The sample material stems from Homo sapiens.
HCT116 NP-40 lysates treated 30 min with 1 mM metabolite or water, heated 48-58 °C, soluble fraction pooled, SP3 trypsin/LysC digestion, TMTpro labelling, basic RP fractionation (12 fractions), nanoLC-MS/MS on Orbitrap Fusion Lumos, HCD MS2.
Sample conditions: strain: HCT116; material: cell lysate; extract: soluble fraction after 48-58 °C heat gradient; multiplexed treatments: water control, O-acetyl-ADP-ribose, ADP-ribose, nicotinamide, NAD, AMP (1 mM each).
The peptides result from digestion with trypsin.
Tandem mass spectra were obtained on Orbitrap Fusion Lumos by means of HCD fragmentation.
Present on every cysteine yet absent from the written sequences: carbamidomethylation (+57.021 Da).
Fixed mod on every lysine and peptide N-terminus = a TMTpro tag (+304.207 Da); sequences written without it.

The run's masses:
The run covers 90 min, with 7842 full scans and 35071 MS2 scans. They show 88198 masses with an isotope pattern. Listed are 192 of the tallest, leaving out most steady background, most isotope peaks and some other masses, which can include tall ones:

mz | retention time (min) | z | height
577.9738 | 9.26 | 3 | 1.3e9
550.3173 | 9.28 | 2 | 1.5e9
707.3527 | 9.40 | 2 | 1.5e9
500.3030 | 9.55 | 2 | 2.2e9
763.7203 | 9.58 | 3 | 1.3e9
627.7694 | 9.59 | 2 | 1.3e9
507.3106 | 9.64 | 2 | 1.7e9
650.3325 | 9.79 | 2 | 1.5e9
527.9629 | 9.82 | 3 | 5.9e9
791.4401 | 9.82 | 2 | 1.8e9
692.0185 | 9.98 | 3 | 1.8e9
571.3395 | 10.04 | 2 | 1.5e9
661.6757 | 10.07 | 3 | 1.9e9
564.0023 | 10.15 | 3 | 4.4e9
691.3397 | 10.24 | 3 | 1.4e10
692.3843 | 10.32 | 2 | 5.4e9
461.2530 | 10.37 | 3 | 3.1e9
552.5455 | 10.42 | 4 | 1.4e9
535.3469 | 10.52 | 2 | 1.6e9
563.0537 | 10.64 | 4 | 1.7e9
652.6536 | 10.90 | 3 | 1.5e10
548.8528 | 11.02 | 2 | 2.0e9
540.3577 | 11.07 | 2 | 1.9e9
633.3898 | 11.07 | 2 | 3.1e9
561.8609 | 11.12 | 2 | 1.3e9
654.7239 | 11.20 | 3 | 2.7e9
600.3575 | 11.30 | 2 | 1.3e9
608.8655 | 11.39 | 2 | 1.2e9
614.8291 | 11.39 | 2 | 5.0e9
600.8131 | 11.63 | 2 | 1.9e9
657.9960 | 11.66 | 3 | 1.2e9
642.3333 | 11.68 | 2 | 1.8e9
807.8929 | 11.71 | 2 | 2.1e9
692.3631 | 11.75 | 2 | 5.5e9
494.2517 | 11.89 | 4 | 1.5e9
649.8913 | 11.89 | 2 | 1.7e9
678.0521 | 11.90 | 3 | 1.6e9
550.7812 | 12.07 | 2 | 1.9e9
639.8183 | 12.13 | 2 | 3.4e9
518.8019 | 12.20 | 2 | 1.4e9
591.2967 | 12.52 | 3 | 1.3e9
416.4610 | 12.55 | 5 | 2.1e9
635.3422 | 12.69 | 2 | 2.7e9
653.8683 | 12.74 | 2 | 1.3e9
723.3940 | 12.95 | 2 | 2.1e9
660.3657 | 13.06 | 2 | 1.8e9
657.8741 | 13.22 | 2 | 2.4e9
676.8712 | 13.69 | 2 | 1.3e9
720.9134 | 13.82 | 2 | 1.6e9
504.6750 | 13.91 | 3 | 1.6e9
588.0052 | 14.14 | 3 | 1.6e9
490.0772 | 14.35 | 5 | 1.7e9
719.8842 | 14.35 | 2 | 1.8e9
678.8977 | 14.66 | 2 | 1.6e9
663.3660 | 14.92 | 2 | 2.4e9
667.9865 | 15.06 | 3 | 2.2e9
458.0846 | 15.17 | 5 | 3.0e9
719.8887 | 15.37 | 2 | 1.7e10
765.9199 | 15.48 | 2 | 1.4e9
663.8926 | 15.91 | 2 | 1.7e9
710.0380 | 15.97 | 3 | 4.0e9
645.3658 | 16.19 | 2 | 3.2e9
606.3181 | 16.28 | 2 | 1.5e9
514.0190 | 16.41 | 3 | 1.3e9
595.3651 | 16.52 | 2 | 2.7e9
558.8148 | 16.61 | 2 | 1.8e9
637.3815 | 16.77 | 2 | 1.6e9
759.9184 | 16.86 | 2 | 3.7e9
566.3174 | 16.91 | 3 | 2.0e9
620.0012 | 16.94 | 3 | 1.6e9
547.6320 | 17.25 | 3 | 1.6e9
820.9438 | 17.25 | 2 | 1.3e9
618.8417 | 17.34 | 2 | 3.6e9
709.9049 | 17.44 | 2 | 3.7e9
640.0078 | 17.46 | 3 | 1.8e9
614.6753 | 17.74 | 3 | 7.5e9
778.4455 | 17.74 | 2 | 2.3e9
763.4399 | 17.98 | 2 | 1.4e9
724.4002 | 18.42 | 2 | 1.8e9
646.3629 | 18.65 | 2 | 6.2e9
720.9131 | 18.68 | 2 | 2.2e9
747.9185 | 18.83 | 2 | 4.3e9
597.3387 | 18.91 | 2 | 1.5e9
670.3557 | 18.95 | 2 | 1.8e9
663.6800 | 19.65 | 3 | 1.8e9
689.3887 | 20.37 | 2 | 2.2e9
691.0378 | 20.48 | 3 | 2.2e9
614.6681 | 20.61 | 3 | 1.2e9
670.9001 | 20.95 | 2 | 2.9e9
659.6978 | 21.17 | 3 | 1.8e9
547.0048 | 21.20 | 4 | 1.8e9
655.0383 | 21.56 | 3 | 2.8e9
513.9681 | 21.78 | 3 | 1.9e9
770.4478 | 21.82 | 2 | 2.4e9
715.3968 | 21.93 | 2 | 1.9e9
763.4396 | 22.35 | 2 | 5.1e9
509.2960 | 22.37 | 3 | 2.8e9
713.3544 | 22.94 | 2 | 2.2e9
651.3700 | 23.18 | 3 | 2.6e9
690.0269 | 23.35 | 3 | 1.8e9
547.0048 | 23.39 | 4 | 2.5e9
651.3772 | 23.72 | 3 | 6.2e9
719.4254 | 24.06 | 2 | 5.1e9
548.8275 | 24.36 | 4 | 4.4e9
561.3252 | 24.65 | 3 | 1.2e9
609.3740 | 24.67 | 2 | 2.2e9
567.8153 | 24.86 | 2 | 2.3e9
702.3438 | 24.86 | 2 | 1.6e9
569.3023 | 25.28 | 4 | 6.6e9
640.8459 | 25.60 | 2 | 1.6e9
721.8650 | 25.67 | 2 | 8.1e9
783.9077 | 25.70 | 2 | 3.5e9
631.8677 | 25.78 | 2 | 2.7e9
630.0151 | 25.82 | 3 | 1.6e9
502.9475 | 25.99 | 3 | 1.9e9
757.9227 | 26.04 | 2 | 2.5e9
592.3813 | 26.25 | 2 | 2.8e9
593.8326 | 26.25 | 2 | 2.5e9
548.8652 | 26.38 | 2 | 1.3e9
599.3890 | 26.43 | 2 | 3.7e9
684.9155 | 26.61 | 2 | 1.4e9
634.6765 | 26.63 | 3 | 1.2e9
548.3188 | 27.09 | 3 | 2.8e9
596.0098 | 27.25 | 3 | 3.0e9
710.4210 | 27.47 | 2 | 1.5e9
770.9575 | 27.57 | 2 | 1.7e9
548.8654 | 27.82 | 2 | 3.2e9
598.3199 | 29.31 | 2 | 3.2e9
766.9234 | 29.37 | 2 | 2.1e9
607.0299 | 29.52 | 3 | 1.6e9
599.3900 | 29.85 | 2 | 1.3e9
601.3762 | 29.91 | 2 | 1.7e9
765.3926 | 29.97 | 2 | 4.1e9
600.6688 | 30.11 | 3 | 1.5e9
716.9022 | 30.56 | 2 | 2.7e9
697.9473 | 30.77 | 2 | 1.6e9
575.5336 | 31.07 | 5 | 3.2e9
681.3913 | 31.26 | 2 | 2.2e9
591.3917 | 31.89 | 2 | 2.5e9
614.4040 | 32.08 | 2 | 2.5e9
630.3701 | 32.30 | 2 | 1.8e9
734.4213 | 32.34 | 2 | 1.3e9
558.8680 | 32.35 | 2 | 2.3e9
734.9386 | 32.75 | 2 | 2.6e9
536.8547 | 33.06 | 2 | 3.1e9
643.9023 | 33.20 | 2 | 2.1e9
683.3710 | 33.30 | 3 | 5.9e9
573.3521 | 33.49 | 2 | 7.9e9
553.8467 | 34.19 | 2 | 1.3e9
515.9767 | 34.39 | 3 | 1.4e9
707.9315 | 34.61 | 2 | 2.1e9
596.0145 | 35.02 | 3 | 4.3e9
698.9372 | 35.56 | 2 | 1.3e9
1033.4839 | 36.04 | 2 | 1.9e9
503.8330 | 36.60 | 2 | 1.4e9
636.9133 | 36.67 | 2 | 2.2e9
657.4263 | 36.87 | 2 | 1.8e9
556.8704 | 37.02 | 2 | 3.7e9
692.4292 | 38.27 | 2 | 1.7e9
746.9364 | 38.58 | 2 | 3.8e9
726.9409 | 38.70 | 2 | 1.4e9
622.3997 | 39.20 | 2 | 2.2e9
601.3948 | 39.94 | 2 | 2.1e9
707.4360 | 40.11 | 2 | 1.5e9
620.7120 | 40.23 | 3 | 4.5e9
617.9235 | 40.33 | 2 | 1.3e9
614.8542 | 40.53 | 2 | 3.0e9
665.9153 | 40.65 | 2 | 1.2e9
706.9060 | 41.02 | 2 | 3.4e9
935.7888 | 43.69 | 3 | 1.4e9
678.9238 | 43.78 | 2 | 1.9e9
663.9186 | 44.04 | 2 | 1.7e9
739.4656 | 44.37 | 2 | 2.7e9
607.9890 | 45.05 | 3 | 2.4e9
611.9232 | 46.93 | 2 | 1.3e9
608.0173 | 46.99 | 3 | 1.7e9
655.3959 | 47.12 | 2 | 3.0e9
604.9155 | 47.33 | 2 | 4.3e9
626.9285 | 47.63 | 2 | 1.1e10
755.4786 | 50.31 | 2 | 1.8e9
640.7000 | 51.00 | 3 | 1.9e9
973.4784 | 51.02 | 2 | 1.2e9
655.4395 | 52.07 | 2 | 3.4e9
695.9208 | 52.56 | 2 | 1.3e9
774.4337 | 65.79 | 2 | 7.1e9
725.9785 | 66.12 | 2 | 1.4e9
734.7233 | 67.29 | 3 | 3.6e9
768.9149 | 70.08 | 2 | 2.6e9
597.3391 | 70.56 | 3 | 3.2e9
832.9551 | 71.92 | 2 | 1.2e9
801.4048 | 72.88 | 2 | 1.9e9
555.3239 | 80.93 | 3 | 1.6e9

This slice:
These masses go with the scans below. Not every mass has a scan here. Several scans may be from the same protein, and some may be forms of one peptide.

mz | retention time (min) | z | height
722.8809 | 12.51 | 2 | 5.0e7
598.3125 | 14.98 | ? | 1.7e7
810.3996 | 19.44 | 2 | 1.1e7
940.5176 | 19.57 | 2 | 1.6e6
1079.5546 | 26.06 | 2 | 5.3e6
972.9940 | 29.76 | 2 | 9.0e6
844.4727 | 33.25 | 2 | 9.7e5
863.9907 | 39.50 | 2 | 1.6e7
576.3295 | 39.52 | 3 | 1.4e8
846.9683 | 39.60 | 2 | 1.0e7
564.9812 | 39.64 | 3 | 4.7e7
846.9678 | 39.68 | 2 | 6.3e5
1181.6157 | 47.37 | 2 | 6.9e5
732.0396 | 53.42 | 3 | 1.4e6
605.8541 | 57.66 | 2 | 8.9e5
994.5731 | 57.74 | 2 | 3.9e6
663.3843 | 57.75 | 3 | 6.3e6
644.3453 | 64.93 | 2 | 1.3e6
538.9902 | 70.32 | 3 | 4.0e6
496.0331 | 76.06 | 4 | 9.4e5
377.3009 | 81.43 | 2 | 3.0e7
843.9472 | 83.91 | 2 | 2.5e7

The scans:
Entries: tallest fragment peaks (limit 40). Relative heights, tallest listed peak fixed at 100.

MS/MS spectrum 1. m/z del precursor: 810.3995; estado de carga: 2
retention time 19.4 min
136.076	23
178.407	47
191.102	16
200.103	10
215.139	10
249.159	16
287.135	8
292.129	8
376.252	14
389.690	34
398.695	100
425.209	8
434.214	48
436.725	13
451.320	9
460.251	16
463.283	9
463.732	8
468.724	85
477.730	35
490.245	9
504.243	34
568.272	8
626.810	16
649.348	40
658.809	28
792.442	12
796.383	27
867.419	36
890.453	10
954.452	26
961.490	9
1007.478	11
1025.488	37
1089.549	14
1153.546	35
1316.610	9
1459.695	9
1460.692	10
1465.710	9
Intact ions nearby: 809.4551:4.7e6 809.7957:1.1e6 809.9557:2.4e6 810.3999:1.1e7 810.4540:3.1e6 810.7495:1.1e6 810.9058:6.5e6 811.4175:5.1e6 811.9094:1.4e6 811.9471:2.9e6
Identified fragments: 191.102 [y2 +TA]; 376.252 [b1 +A]; 463.283 [b2 +S]; 649.348 [b4 +GE]; 796.383 [b5 +M(+15.99)]; 867.419 [b6 +A]; 954.452 [b7 +S]; 1025.488 [b8 +A]; 1153.546 [b9 +Q]; 1316.610 [b10 +Y]; 890.453 [b7-64]; 961.490 [b8-64]; 1007.478 [b8-18]; 1089.549 [b9-64]; 287.135 [internal SAQ]; 136.076 [imm Y]
Peptide matches:
1. ASGEM(+15.99)ASAQYITA | 0.99

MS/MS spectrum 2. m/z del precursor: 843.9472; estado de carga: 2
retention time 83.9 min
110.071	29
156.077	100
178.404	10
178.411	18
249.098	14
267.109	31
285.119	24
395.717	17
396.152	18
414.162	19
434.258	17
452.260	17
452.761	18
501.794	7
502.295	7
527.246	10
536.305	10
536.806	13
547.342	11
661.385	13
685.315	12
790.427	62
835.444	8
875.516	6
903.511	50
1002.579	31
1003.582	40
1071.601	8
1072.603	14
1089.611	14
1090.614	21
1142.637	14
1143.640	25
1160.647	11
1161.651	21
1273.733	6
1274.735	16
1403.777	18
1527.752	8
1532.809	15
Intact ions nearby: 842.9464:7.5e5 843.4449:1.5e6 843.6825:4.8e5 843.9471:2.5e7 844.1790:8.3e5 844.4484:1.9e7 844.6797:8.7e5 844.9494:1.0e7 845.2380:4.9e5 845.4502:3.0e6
Identified fragments: 156.077 [y1 +H]; 285.119 [y2 +E]; 414.162 [y3 +E]; 527.246 [y4 +I]; 685.315 [y6 +SA]; 434.258 [b1 +E]; 547.342 [b2 +L]; 661.385 [b3 +N]; 790.427 [b4 +E]; 903.511 [b5 +L]; 1002.579 [b6 +V]; 1089.611 [b7 +S]; 1160.647 [b8 +A]; 1273.733 [b9 +I]; 267.109 [y2-18]; 396.152 [y3-18]; 1071.601 [b7-18]; 1142.637 [b8-18]; 875.516 [a5]; 110.071 [imm H]
Peptide matches:
1. ELNELVSAIEEH | 0.99

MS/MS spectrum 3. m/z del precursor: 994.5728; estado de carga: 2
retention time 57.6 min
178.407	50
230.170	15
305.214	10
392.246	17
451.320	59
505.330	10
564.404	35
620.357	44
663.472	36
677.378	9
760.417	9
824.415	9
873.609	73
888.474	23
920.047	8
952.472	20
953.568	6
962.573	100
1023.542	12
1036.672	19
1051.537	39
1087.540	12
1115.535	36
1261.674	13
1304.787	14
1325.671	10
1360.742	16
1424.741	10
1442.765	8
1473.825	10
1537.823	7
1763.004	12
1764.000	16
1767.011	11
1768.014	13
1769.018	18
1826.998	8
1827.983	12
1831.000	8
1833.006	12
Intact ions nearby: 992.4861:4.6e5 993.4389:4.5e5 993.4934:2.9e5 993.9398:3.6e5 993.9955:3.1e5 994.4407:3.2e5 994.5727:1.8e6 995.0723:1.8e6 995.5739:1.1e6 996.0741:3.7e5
Identified fragments: 451.320 [y1 +K]; 564.404 [y2 +I]; 663.472 [y3 +V]; 873.609 [y5 +PI]; 1036.672 [y6 +Y]; 392.246 [b1 +S]; 505.330 [b2 +I]; 620.357 [b3 +D]; 677.378 [b4 +G]; 824.415 [b5 +M(+15.99)]; 952.472 [b6 +Q]; 1115.535 [b7 +Y]; 1325.671 [b9 +PI]; 1424.741 [b10 +V]; 1537.823 [b11 +I]; 1304.787 [y9-64]; 760.417 [b5-64]; 888.474 [b6-64]; 1051.537 [b7-64]; 1261.674 [b9-64]; 1360.742 [b10-64]; 1473.825 [b11-64]; 1087.540 [a7]; 962.573 [prec-64^2+]; 305.214 [intact tag]
Peptide matches:
1. SIDGM(+15.99)QYPIVIK | 0.99

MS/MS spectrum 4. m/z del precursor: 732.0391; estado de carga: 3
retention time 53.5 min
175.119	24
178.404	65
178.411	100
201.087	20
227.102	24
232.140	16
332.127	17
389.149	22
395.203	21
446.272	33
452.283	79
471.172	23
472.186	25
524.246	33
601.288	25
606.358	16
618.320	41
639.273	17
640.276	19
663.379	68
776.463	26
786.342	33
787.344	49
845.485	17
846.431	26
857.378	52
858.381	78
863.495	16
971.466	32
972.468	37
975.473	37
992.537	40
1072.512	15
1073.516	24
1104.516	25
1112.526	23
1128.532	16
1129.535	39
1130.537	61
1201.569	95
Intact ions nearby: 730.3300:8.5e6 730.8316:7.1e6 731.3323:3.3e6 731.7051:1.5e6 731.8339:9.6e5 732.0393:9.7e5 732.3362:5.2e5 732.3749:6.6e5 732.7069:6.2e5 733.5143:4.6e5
Identified fragments: 175.119 [y1 +R]; 446.272 [y4 +TAV]; 618.320 [y6 +GD]; 846.431 [y8 +DI]; 975.473 [y9 +E]; 1104.516 [y10 +E]; 1201.569 [y11 +P]; 601.288 [y11^2+]; 452.283 [b1 +F]; 606.358 [b3 +PG]; 663.379 [b4 +G]; 776.463 [b5 +L]; 863.495 [b6 +S]; 992.537 [b7 +E]; 845.485 [b6-18]; 471.172 [internal PEED]
Peptide matches:
1. FPGGLSEPEEDIGDTAVR at M+1 | 0.99

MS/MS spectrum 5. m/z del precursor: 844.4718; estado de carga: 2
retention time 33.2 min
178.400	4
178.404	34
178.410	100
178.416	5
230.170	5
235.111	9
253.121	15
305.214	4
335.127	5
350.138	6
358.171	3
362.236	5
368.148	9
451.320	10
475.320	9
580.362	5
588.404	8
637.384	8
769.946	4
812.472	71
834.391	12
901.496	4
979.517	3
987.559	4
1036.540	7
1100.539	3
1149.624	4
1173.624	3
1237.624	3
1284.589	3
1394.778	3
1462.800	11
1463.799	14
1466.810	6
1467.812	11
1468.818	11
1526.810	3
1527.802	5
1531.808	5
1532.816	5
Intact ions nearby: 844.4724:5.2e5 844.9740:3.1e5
Identified fragments: 451.320 [y1 +K]; 580.362 [y2 +E]; 637.384 [y3 +G]; 1100.539 [y7]; 362.236 [b1 +G]; 475.320 [b2 +L]; 588.404 [b3 +L]; 1237.624 [b9]; 979.517 [y6-64]; 1036.540 [y7-64]; 1149.624 [y8-64]; 987.559 [b7-64]; 1173.624 [b9-64]; 812.472 [prec-64^2+]; 305.214 [intact tag]
Peptide matches:
1. GLLGM(+15.99)CVGEK | 0.90

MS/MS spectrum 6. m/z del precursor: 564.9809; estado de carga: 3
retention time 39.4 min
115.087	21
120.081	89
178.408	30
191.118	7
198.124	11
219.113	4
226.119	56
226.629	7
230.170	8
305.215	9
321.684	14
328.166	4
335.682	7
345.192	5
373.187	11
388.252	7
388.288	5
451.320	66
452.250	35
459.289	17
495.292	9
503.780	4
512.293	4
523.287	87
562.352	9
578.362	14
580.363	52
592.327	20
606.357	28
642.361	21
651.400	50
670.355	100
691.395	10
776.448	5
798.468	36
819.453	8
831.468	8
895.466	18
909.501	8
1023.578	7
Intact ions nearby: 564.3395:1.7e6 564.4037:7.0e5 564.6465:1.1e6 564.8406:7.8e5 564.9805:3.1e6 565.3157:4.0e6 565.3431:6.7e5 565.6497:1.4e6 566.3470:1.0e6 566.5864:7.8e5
Identified fragments: 451.320 [y1 +K]; 580.363 [y2 +E]; 651.400 [y3 +A]; 798.468 [y4 +F]; 1023.578 [y6 +PQ]; 512.293 [y6^2+]; 452.250 [b1 +M(+15.99)]; 523.287 [b2 +A]; 670.355 [b3 +F]; 895.466 [b5 +PQ]; 562.352 [y2-18]; 909.501 [y5-17]; 503.780 [y6-17^2+]; 459.289 [b2-64]; 606.357 [b3-64]; 831.468 [b5-64]; 495.292 [a2]; 642.361 [a3]; 191.118 [internal AF-28]; 198.124 [internal PQ-28]; 219.113 [internal AF]; 226.119 [internal PQ]; 373.187 [internal FPQ]; 120.081 [imm F]; 305.215 [intact tag]
Peptide matches:
1. M(+15.99)AFPQFAEK | 0.99

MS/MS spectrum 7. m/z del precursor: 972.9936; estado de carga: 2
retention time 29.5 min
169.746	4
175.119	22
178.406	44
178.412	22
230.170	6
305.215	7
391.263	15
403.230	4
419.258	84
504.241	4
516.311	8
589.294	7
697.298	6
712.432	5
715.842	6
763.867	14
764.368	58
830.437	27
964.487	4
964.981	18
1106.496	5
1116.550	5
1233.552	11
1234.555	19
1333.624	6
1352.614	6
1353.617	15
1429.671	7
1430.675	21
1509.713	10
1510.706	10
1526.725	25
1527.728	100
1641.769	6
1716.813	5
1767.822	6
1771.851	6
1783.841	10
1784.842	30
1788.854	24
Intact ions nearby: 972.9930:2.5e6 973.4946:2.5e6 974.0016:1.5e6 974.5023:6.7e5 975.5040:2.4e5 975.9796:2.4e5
Identified fragments: 175.119 [y1 +R]; 403.230 [y3 +LD]; 589.294 [y5 +GE]; 830.437 [y7 +LQ]; 1233.552 [y11]; 1429.671 [y13 +PV]; 1526.725 [y14 +P]; 763.867 [y14^2+]; 419.258 [b1 +N]; 516.311 [b2 +P]; 712.432 [b4 +PV]; 1509.713 [y14-17]; 391.263 [a1]; 964.487 [prec-17^2+]; 305.215 [intact tag]; 1510.706 [y14-17 M+1]
Peptide matches:
1. NPPVGACDLQGELDR | 0.99

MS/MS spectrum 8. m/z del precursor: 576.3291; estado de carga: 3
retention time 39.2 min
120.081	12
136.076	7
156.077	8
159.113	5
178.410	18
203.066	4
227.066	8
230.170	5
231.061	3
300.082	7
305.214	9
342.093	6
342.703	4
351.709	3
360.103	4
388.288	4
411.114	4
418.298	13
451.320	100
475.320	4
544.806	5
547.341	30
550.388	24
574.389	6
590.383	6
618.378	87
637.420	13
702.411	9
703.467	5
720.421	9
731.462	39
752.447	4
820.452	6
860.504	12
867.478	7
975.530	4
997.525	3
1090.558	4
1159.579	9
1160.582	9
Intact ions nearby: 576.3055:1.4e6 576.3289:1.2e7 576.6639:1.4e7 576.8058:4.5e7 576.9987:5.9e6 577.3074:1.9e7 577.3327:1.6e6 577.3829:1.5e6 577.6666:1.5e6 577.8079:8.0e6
Identified fragments: 451.320 [y1 +K]; 550.388 [y2 +V]; 637.420 [y3 +S]; 752.447 [y4 +D]; 867.478 [y5 +D]; 418.298 [b1 +L]; 547.341 [b2 +E]; 618.378 [b3 +A]; 731.462 [b4 +I]; 860.504 [b5 +E]; 975.530 [b6 +D]; 1090.558 [b7 +D]; 1159.579 [b8-18]; 590.383 [a3]; 703.467 [a4]; 203.066 [internal DS]; 231.061 [internal DD]; 342.093 [internal EDD-18]; 360.103 [internal EDD]; 305.214 [intact tag]; 1160.582 [b8-18 M+1]
Peptide matches:
1. LEAIEDDSVK | 0.99

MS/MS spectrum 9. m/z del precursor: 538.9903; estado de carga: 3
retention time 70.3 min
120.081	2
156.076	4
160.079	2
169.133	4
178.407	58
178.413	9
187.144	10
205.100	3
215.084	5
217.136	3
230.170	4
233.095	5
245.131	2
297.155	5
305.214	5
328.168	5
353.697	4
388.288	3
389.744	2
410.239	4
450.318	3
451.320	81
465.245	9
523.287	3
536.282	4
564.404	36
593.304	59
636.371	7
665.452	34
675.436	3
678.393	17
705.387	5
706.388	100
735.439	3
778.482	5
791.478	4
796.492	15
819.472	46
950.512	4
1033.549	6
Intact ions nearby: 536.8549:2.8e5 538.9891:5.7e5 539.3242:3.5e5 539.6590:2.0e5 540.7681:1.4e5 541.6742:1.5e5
Identified fragments: 451.320 [y1 +K]; 564.404 [y2 +L]; 665.452 [y3 +T]; 796.492 [y4 +M]; 465.245 [b1 +C]; 536.282 [b2 +A]; 593.304 [b3 +G]; 706.388 [b4 +L]; 819.472 [b5 +L]; 950.512 [b6 +M]; 778.482 [y4-18]; 389.744 [y4-18^2+]; 1033.549 [b7-18]; 678.393 [a4]; 791.478 [a5]; 205.100 [internal MT-28]; 215.084 [internal MT-18]; 217.136 [internal LM-28]; 233.095 [internal MT]; 245.131 [internal LM]; 305.214 [intact tag]
Peptide matches:
1. CAGLLMTLK | 0.99

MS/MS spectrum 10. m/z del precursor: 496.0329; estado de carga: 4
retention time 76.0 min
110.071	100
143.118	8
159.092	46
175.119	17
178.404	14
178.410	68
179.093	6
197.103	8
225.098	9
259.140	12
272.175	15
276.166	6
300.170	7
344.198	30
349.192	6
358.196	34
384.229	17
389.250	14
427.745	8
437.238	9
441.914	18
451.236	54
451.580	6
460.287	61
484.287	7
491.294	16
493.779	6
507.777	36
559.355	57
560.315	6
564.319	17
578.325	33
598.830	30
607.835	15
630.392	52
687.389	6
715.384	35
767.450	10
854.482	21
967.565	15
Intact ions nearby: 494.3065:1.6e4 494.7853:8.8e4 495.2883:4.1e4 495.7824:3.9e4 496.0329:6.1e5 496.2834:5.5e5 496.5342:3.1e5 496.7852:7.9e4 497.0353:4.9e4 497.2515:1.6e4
Identified fragments: 175.119 [y1 +R]; 276.166 [y2 +T]; 389.250 [y3 +L]; 460.287 [y4 +A]; 559.355 [y5 +V]; 630.392 [y6 +A]; 767.450 [y7 +H]; 384.229 [y7^2+]; 854.482 [y8 +S]; 427.745 [y8^2+]; 967.565 [y9 +L]; 484.287 [y9^2+]; 491.294 [b1 +W]; 578.325 [b2 +S]; 715.384 [b3 +H]; 358.196 [b3^2+]; 451.236 [b4^2+ +W]; 507.777 [b5^2+ +I]; 564.319 [b6^2+ +L]; 607.835 [b7^2+ +S]; 259.140 [y2-17]; 560.315 [b2-18]; 349.192 [b3-18^2+]; 598.830 [b7-18^2+]; 687.389 [a3]; 197.103 [internal SH-28]; 225.098 [internal SH]; 272.175 [internal WI-28]; 300.170 [internal WI]; 110.071 [imm H]; 159.092 [imm W]
Peptide matches:
1. WSHWILSHAVALTR | 0.99

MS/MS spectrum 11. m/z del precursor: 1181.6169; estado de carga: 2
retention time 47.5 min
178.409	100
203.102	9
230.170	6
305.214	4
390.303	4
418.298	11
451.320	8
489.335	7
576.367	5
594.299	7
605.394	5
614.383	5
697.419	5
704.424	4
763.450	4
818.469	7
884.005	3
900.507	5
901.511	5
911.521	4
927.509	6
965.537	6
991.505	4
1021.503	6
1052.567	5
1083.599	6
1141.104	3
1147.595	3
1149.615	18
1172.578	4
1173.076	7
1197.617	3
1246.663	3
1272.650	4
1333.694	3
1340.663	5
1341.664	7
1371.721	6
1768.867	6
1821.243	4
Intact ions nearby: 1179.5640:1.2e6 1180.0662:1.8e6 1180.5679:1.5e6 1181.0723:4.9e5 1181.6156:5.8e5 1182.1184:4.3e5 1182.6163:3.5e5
Identified fragments: 451.320 [y1 +K]; 614.383 [y2 +Y]; 991.505 [y5 +TEM(+15.99)]; 1147.595 [y7 +GV]; 418.298 [b1 +L]; 489.335 [b2 +A]; 576.367 [b3 +S]; 704.424 [b4 +Q]; 818.469 [b5 +N]; 965.537 [b6 +F]; 1052.567 [b7 +S]; 1272.650 [b9 +YG]; 1371.721 [b10 +V]; 697.419 [y3-64]; 927.509 [y5-64]; 1083.599 [y7-64]; 1246.663 [y8-64]; 1333.694 [y9-64]; 1768.867 [y12-18]; 1197.617 [b8-18]; 390.303 [a1]; 1149.615 [prec-64^2+]; 305.214 [intact tag]
Peptide matches:
1. LASQNFSYGVTEM(+15.99)YK | 0.99

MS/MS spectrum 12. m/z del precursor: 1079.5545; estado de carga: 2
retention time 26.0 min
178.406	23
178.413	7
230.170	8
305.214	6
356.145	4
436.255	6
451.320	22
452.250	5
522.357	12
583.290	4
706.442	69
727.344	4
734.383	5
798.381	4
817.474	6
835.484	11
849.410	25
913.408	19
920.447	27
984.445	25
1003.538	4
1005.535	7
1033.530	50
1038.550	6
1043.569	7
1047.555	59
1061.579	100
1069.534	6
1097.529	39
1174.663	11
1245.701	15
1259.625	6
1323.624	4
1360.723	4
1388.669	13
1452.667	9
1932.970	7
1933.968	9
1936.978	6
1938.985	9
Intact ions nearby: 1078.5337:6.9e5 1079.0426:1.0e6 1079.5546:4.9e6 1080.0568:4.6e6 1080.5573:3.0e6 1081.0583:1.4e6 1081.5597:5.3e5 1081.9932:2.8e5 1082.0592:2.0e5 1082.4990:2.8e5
Identified fragments: 451.320 [y1 +K]; 522.357 [y2 +A]; 706.442 [y4 +PS]; 835.484 [y5 +E]; 1061.579 [y7 +PE]; 1174.663 [y8 +L]; 1245.701 [y9 +A]; 1360.723 [y10 +D]; 436.255 [b1 +M]; 583.290 [b2 +M(+15.99)]; 727.344 [b4 +GS]; 798.381 [b5 +A]; 913.408 [b6 +D]; 984.445 [b7 +A]; 1097.529 [b8 +L]; 1323.624 [b10 +PE]; 1452.667 [b11 +E]; 817.474 [y5-18]; 1043.569 [y7-18]; 734.383 [b5-64]; 849.410 [b6-64]; 920.447 [b7-64]; 1033.530 [b8-64]; 1259.625 [b10-64]; 1388.669 [b11-64]; 1069.534 [a8]; 1047.555 [prec-64^2+]; 356.145 [internal PEE]; 305.214 [intact tag]
Peptide matches:
1. MM(+15.99)GSADALPEEPSAK | 0.50
2. M(+15.99)MGSADALPEEPSAK | 0.45
The peaks do not settle the modification site.

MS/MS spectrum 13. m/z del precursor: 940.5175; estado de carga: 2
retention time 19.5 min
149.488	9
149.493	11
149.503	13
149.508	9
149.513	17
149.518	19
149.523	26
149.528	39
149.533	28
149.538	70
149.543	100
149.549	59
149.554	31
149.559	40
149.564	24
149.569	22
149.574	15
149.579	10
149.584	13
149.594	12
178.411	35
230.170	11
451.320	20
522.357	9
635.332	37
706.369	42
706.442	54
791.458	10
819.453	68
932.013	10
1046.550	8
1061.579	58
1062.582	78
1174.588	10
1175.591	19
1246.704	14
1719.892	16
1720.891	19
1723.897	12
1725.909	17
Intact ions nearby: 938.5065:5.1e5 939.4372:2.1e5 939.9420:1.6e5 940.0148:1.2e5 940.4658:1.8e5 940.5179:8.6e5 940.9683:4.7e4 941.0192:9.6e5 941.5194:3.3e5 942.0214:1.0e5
Identified fragments: 451.320 [y1 +K]; 522.357 [y2 +A]; 706.442 [y4 +PS]; 1061.579 [y7 +PEE]; 635.332 [b4]; 706.369 [b5 +A]; 819.453 [b6 +L]; 1174.588 [b9 +PEE]; 791.458 [a6]
Peptide matches:
1. GSADALPEEPSAK | 0.99

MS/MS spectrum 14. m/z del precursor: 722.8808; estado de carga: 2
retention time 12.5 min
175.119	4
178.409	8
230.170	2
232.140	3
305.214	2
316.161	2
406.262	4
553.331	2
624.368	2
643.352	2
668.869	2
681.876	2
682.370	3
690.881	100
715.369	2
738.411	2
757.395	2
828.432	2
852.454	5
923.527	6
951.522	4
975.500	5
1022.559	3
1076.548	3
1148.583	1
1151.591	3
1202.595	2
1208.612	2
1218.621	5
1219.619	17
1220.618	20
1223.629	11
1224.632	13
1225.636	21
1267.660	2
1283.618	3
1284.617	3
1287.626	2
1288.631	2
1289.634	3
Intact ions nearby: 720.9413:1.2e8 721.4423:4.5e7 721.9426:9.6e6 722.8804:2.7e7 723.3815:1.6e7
Identified fragments: 175.119 [y1 +R]; 406.262 [b1 +T]; 553.331 [b2 +F]; 624.368 [b3 +A]; 738.411 [b4 +N]; 852.454 [b6 +GG]; 951.522 [b7 +V]; 1022.559 [b8 +A]; 643.352 [y7-64]; 757.395 [y8-64]; 828.432 [y9-64]; 975.500 [y10-64]; 923.527 [a7]; 690.881 [prec-64^2+]; 305.214 [intact tag]
Peptide matches:
1. TFANGGVATM(+15.99)R | 0.90

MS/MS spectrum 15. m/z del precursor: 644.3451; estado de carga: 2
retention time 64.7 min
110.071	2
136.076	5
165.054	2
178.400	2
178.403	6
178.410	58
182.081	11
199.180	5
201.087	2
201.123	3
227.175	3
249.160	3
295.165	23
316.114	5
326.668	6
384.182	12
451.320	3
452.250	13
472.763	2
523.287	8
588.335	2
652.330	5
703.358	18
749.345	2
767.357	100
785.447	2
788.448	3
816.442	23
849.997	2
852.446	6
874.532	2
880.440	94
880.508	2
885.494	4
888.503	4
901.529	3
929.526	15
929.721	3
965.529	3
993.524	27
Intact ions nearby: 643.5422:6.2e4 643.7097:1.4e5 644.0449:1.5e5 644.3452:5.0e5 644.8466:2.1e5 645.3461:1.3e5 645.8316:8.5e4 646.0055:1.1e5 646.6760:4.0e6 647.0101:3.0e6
Identified fragments: 182.081 [y1 +Y]; 295.165 [y2 +L]; 452.250 [b1 +M(+15.99)]; 523.287 [b2 +A]; 652.330 [b3 +E]; 767.357 [b4 +D]; 880.440 [b5 +L]; 993.524 [b6 +I]; 588.335 [b3-64]; 703.358 [b4-64]; 749.345 [b4-18]; 816.442 [b5-64]; 929.526 [b6-64]; 852.446 [a5]; 965.529 [a6]; 199.180 [internal LI-28]; 201.087 [internal AE]; 227.175 [internal LI]; 316.114 [internal AED]; 136.076 [imm Y]
Peptide matches:
1. M(+15.99)AEDLILY | 0.99

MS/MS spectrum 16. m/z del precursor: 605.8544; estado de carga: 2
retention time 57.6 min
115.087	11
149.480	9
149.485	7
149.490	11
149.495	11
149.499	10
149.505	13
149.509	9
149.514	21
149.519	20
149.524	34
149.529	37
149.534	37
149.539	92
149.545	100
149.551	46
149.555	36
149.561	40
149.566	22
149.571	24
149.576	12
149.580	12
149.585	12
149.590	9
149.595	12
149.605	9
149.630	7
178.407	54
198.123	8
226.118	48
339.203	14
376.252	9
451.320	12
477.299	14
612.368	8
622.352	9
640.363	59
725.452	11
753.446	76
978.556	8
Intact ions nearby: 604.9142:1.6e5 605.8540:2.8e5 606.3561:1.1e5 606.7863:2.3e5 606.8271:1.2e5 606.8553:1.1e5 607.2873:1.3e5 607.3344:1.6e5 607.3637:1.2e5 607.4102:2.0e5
Identified fragments: 376.252 [b1 +A]; 477.299 [b2 +T]; 640.363 [b3 +Y]; 753.446 [b4 +L]; 978.556 [b6 +PQ]; 622.352 [b3-18]; 612.368 [a3]; 725.452 [a4]
Peptide matches:
1. ATYLPQLT | 0.95

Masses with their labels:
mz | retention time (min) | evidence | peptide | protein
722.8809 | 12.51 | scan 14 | TFANGGVATM(+15.99)R | PGM2
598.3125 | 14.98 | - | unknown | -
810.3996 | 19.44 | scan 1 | ASGEM(+15.99)ASAQYITA | USP14
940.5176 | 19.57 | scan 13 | GSADALPEEPSAK | USP14
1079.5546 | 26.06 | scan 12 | MM(+15.99)GSADALPEEPSAK (site uncertain) | USP14
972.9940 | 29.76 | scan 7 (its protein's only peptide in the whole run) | NPPVGACDLQGELDR | NUDT6 (rests on one peptide)
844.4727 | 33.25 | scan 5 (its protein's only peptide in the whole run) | GLLGM(+15.99)CVGEK | FKBP9 (rests on one peptide)
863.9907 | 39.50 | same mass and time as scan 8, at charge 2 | LEAIEDDSVK | USP14
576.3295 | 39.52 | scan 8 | LEAIEDDSVK | USP14
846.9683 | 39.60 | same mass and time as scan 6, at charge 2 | M(+15.99)AFPQFAEK | USP14
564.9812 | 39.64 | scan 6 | M(+15.99)AFPQFAEK | USP14
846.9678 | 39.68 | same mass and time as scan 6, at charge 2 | M(+15.99)AFPQFAEK | USP14
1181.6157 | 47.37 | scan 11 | LASQNFSYGVTEM(+15.99)YK | L2HGDH
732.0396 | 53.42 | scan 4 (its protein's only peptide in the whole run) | FPGGLSEPEEDIGDTAVR at M+1 | NUDT6 (rests on one peptide)
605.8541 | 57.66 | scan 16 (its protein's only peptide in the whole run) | ATYLPQLT | ACADSB (rests on one peptide)
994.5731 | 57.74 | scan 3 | SIDGM(+15.99)QYPIVIK | L2HGDH
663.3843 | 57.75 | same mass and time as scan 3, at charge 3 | SIDGM(+15.99)QYPIVIK | L2HGDH
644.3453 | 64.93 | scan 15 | M(+15.99)AEDLILY | ASL
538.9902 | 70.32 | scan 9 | CAGLLMTLK | ASL
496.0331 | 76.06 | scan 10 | WSHWILSHAVALTR | ASL
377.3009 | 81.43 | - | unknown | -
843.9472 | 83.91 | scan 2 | ELNELVSAIEEH | PGM2

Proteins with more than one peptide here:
- Scans 1, 6, 8, 12 and 13: 5 peptides of Ubiquitin carboxyl-terminal hydrolase 14 (USP14, P54578). These scans cover residues 71-85, 142-154, 181-189 and 215-224 of its 494 residues.
- Scans 2 and 14: 2 peptides of Phosphopentomutase (PGM2, Q96G03). These scans cover residues 548-558 and 587-598 of its 612 residues.
- Scans 3 and 11: 2 peptides of L-2-hydroxyglutarate dehydrogenase, mitochondrial (L2HGDH, Q9H9P8). These scans cover residues 232-243 and 360-374 of its 463 residues.
- Scans 4 and 7: 2 peptides of Nucleoside diphosphate-linked moiety X motif 6 (NUDT6, P53370). These scans cover residues 38-52 and 173-190 of its 316 residues.
- Scans 9, 10 and 15: 3 peptides of Argininosuccinate lyase (ASL, P04424). These scans cover residues 169-182, 256-263 and 307-315 of its 464 residues.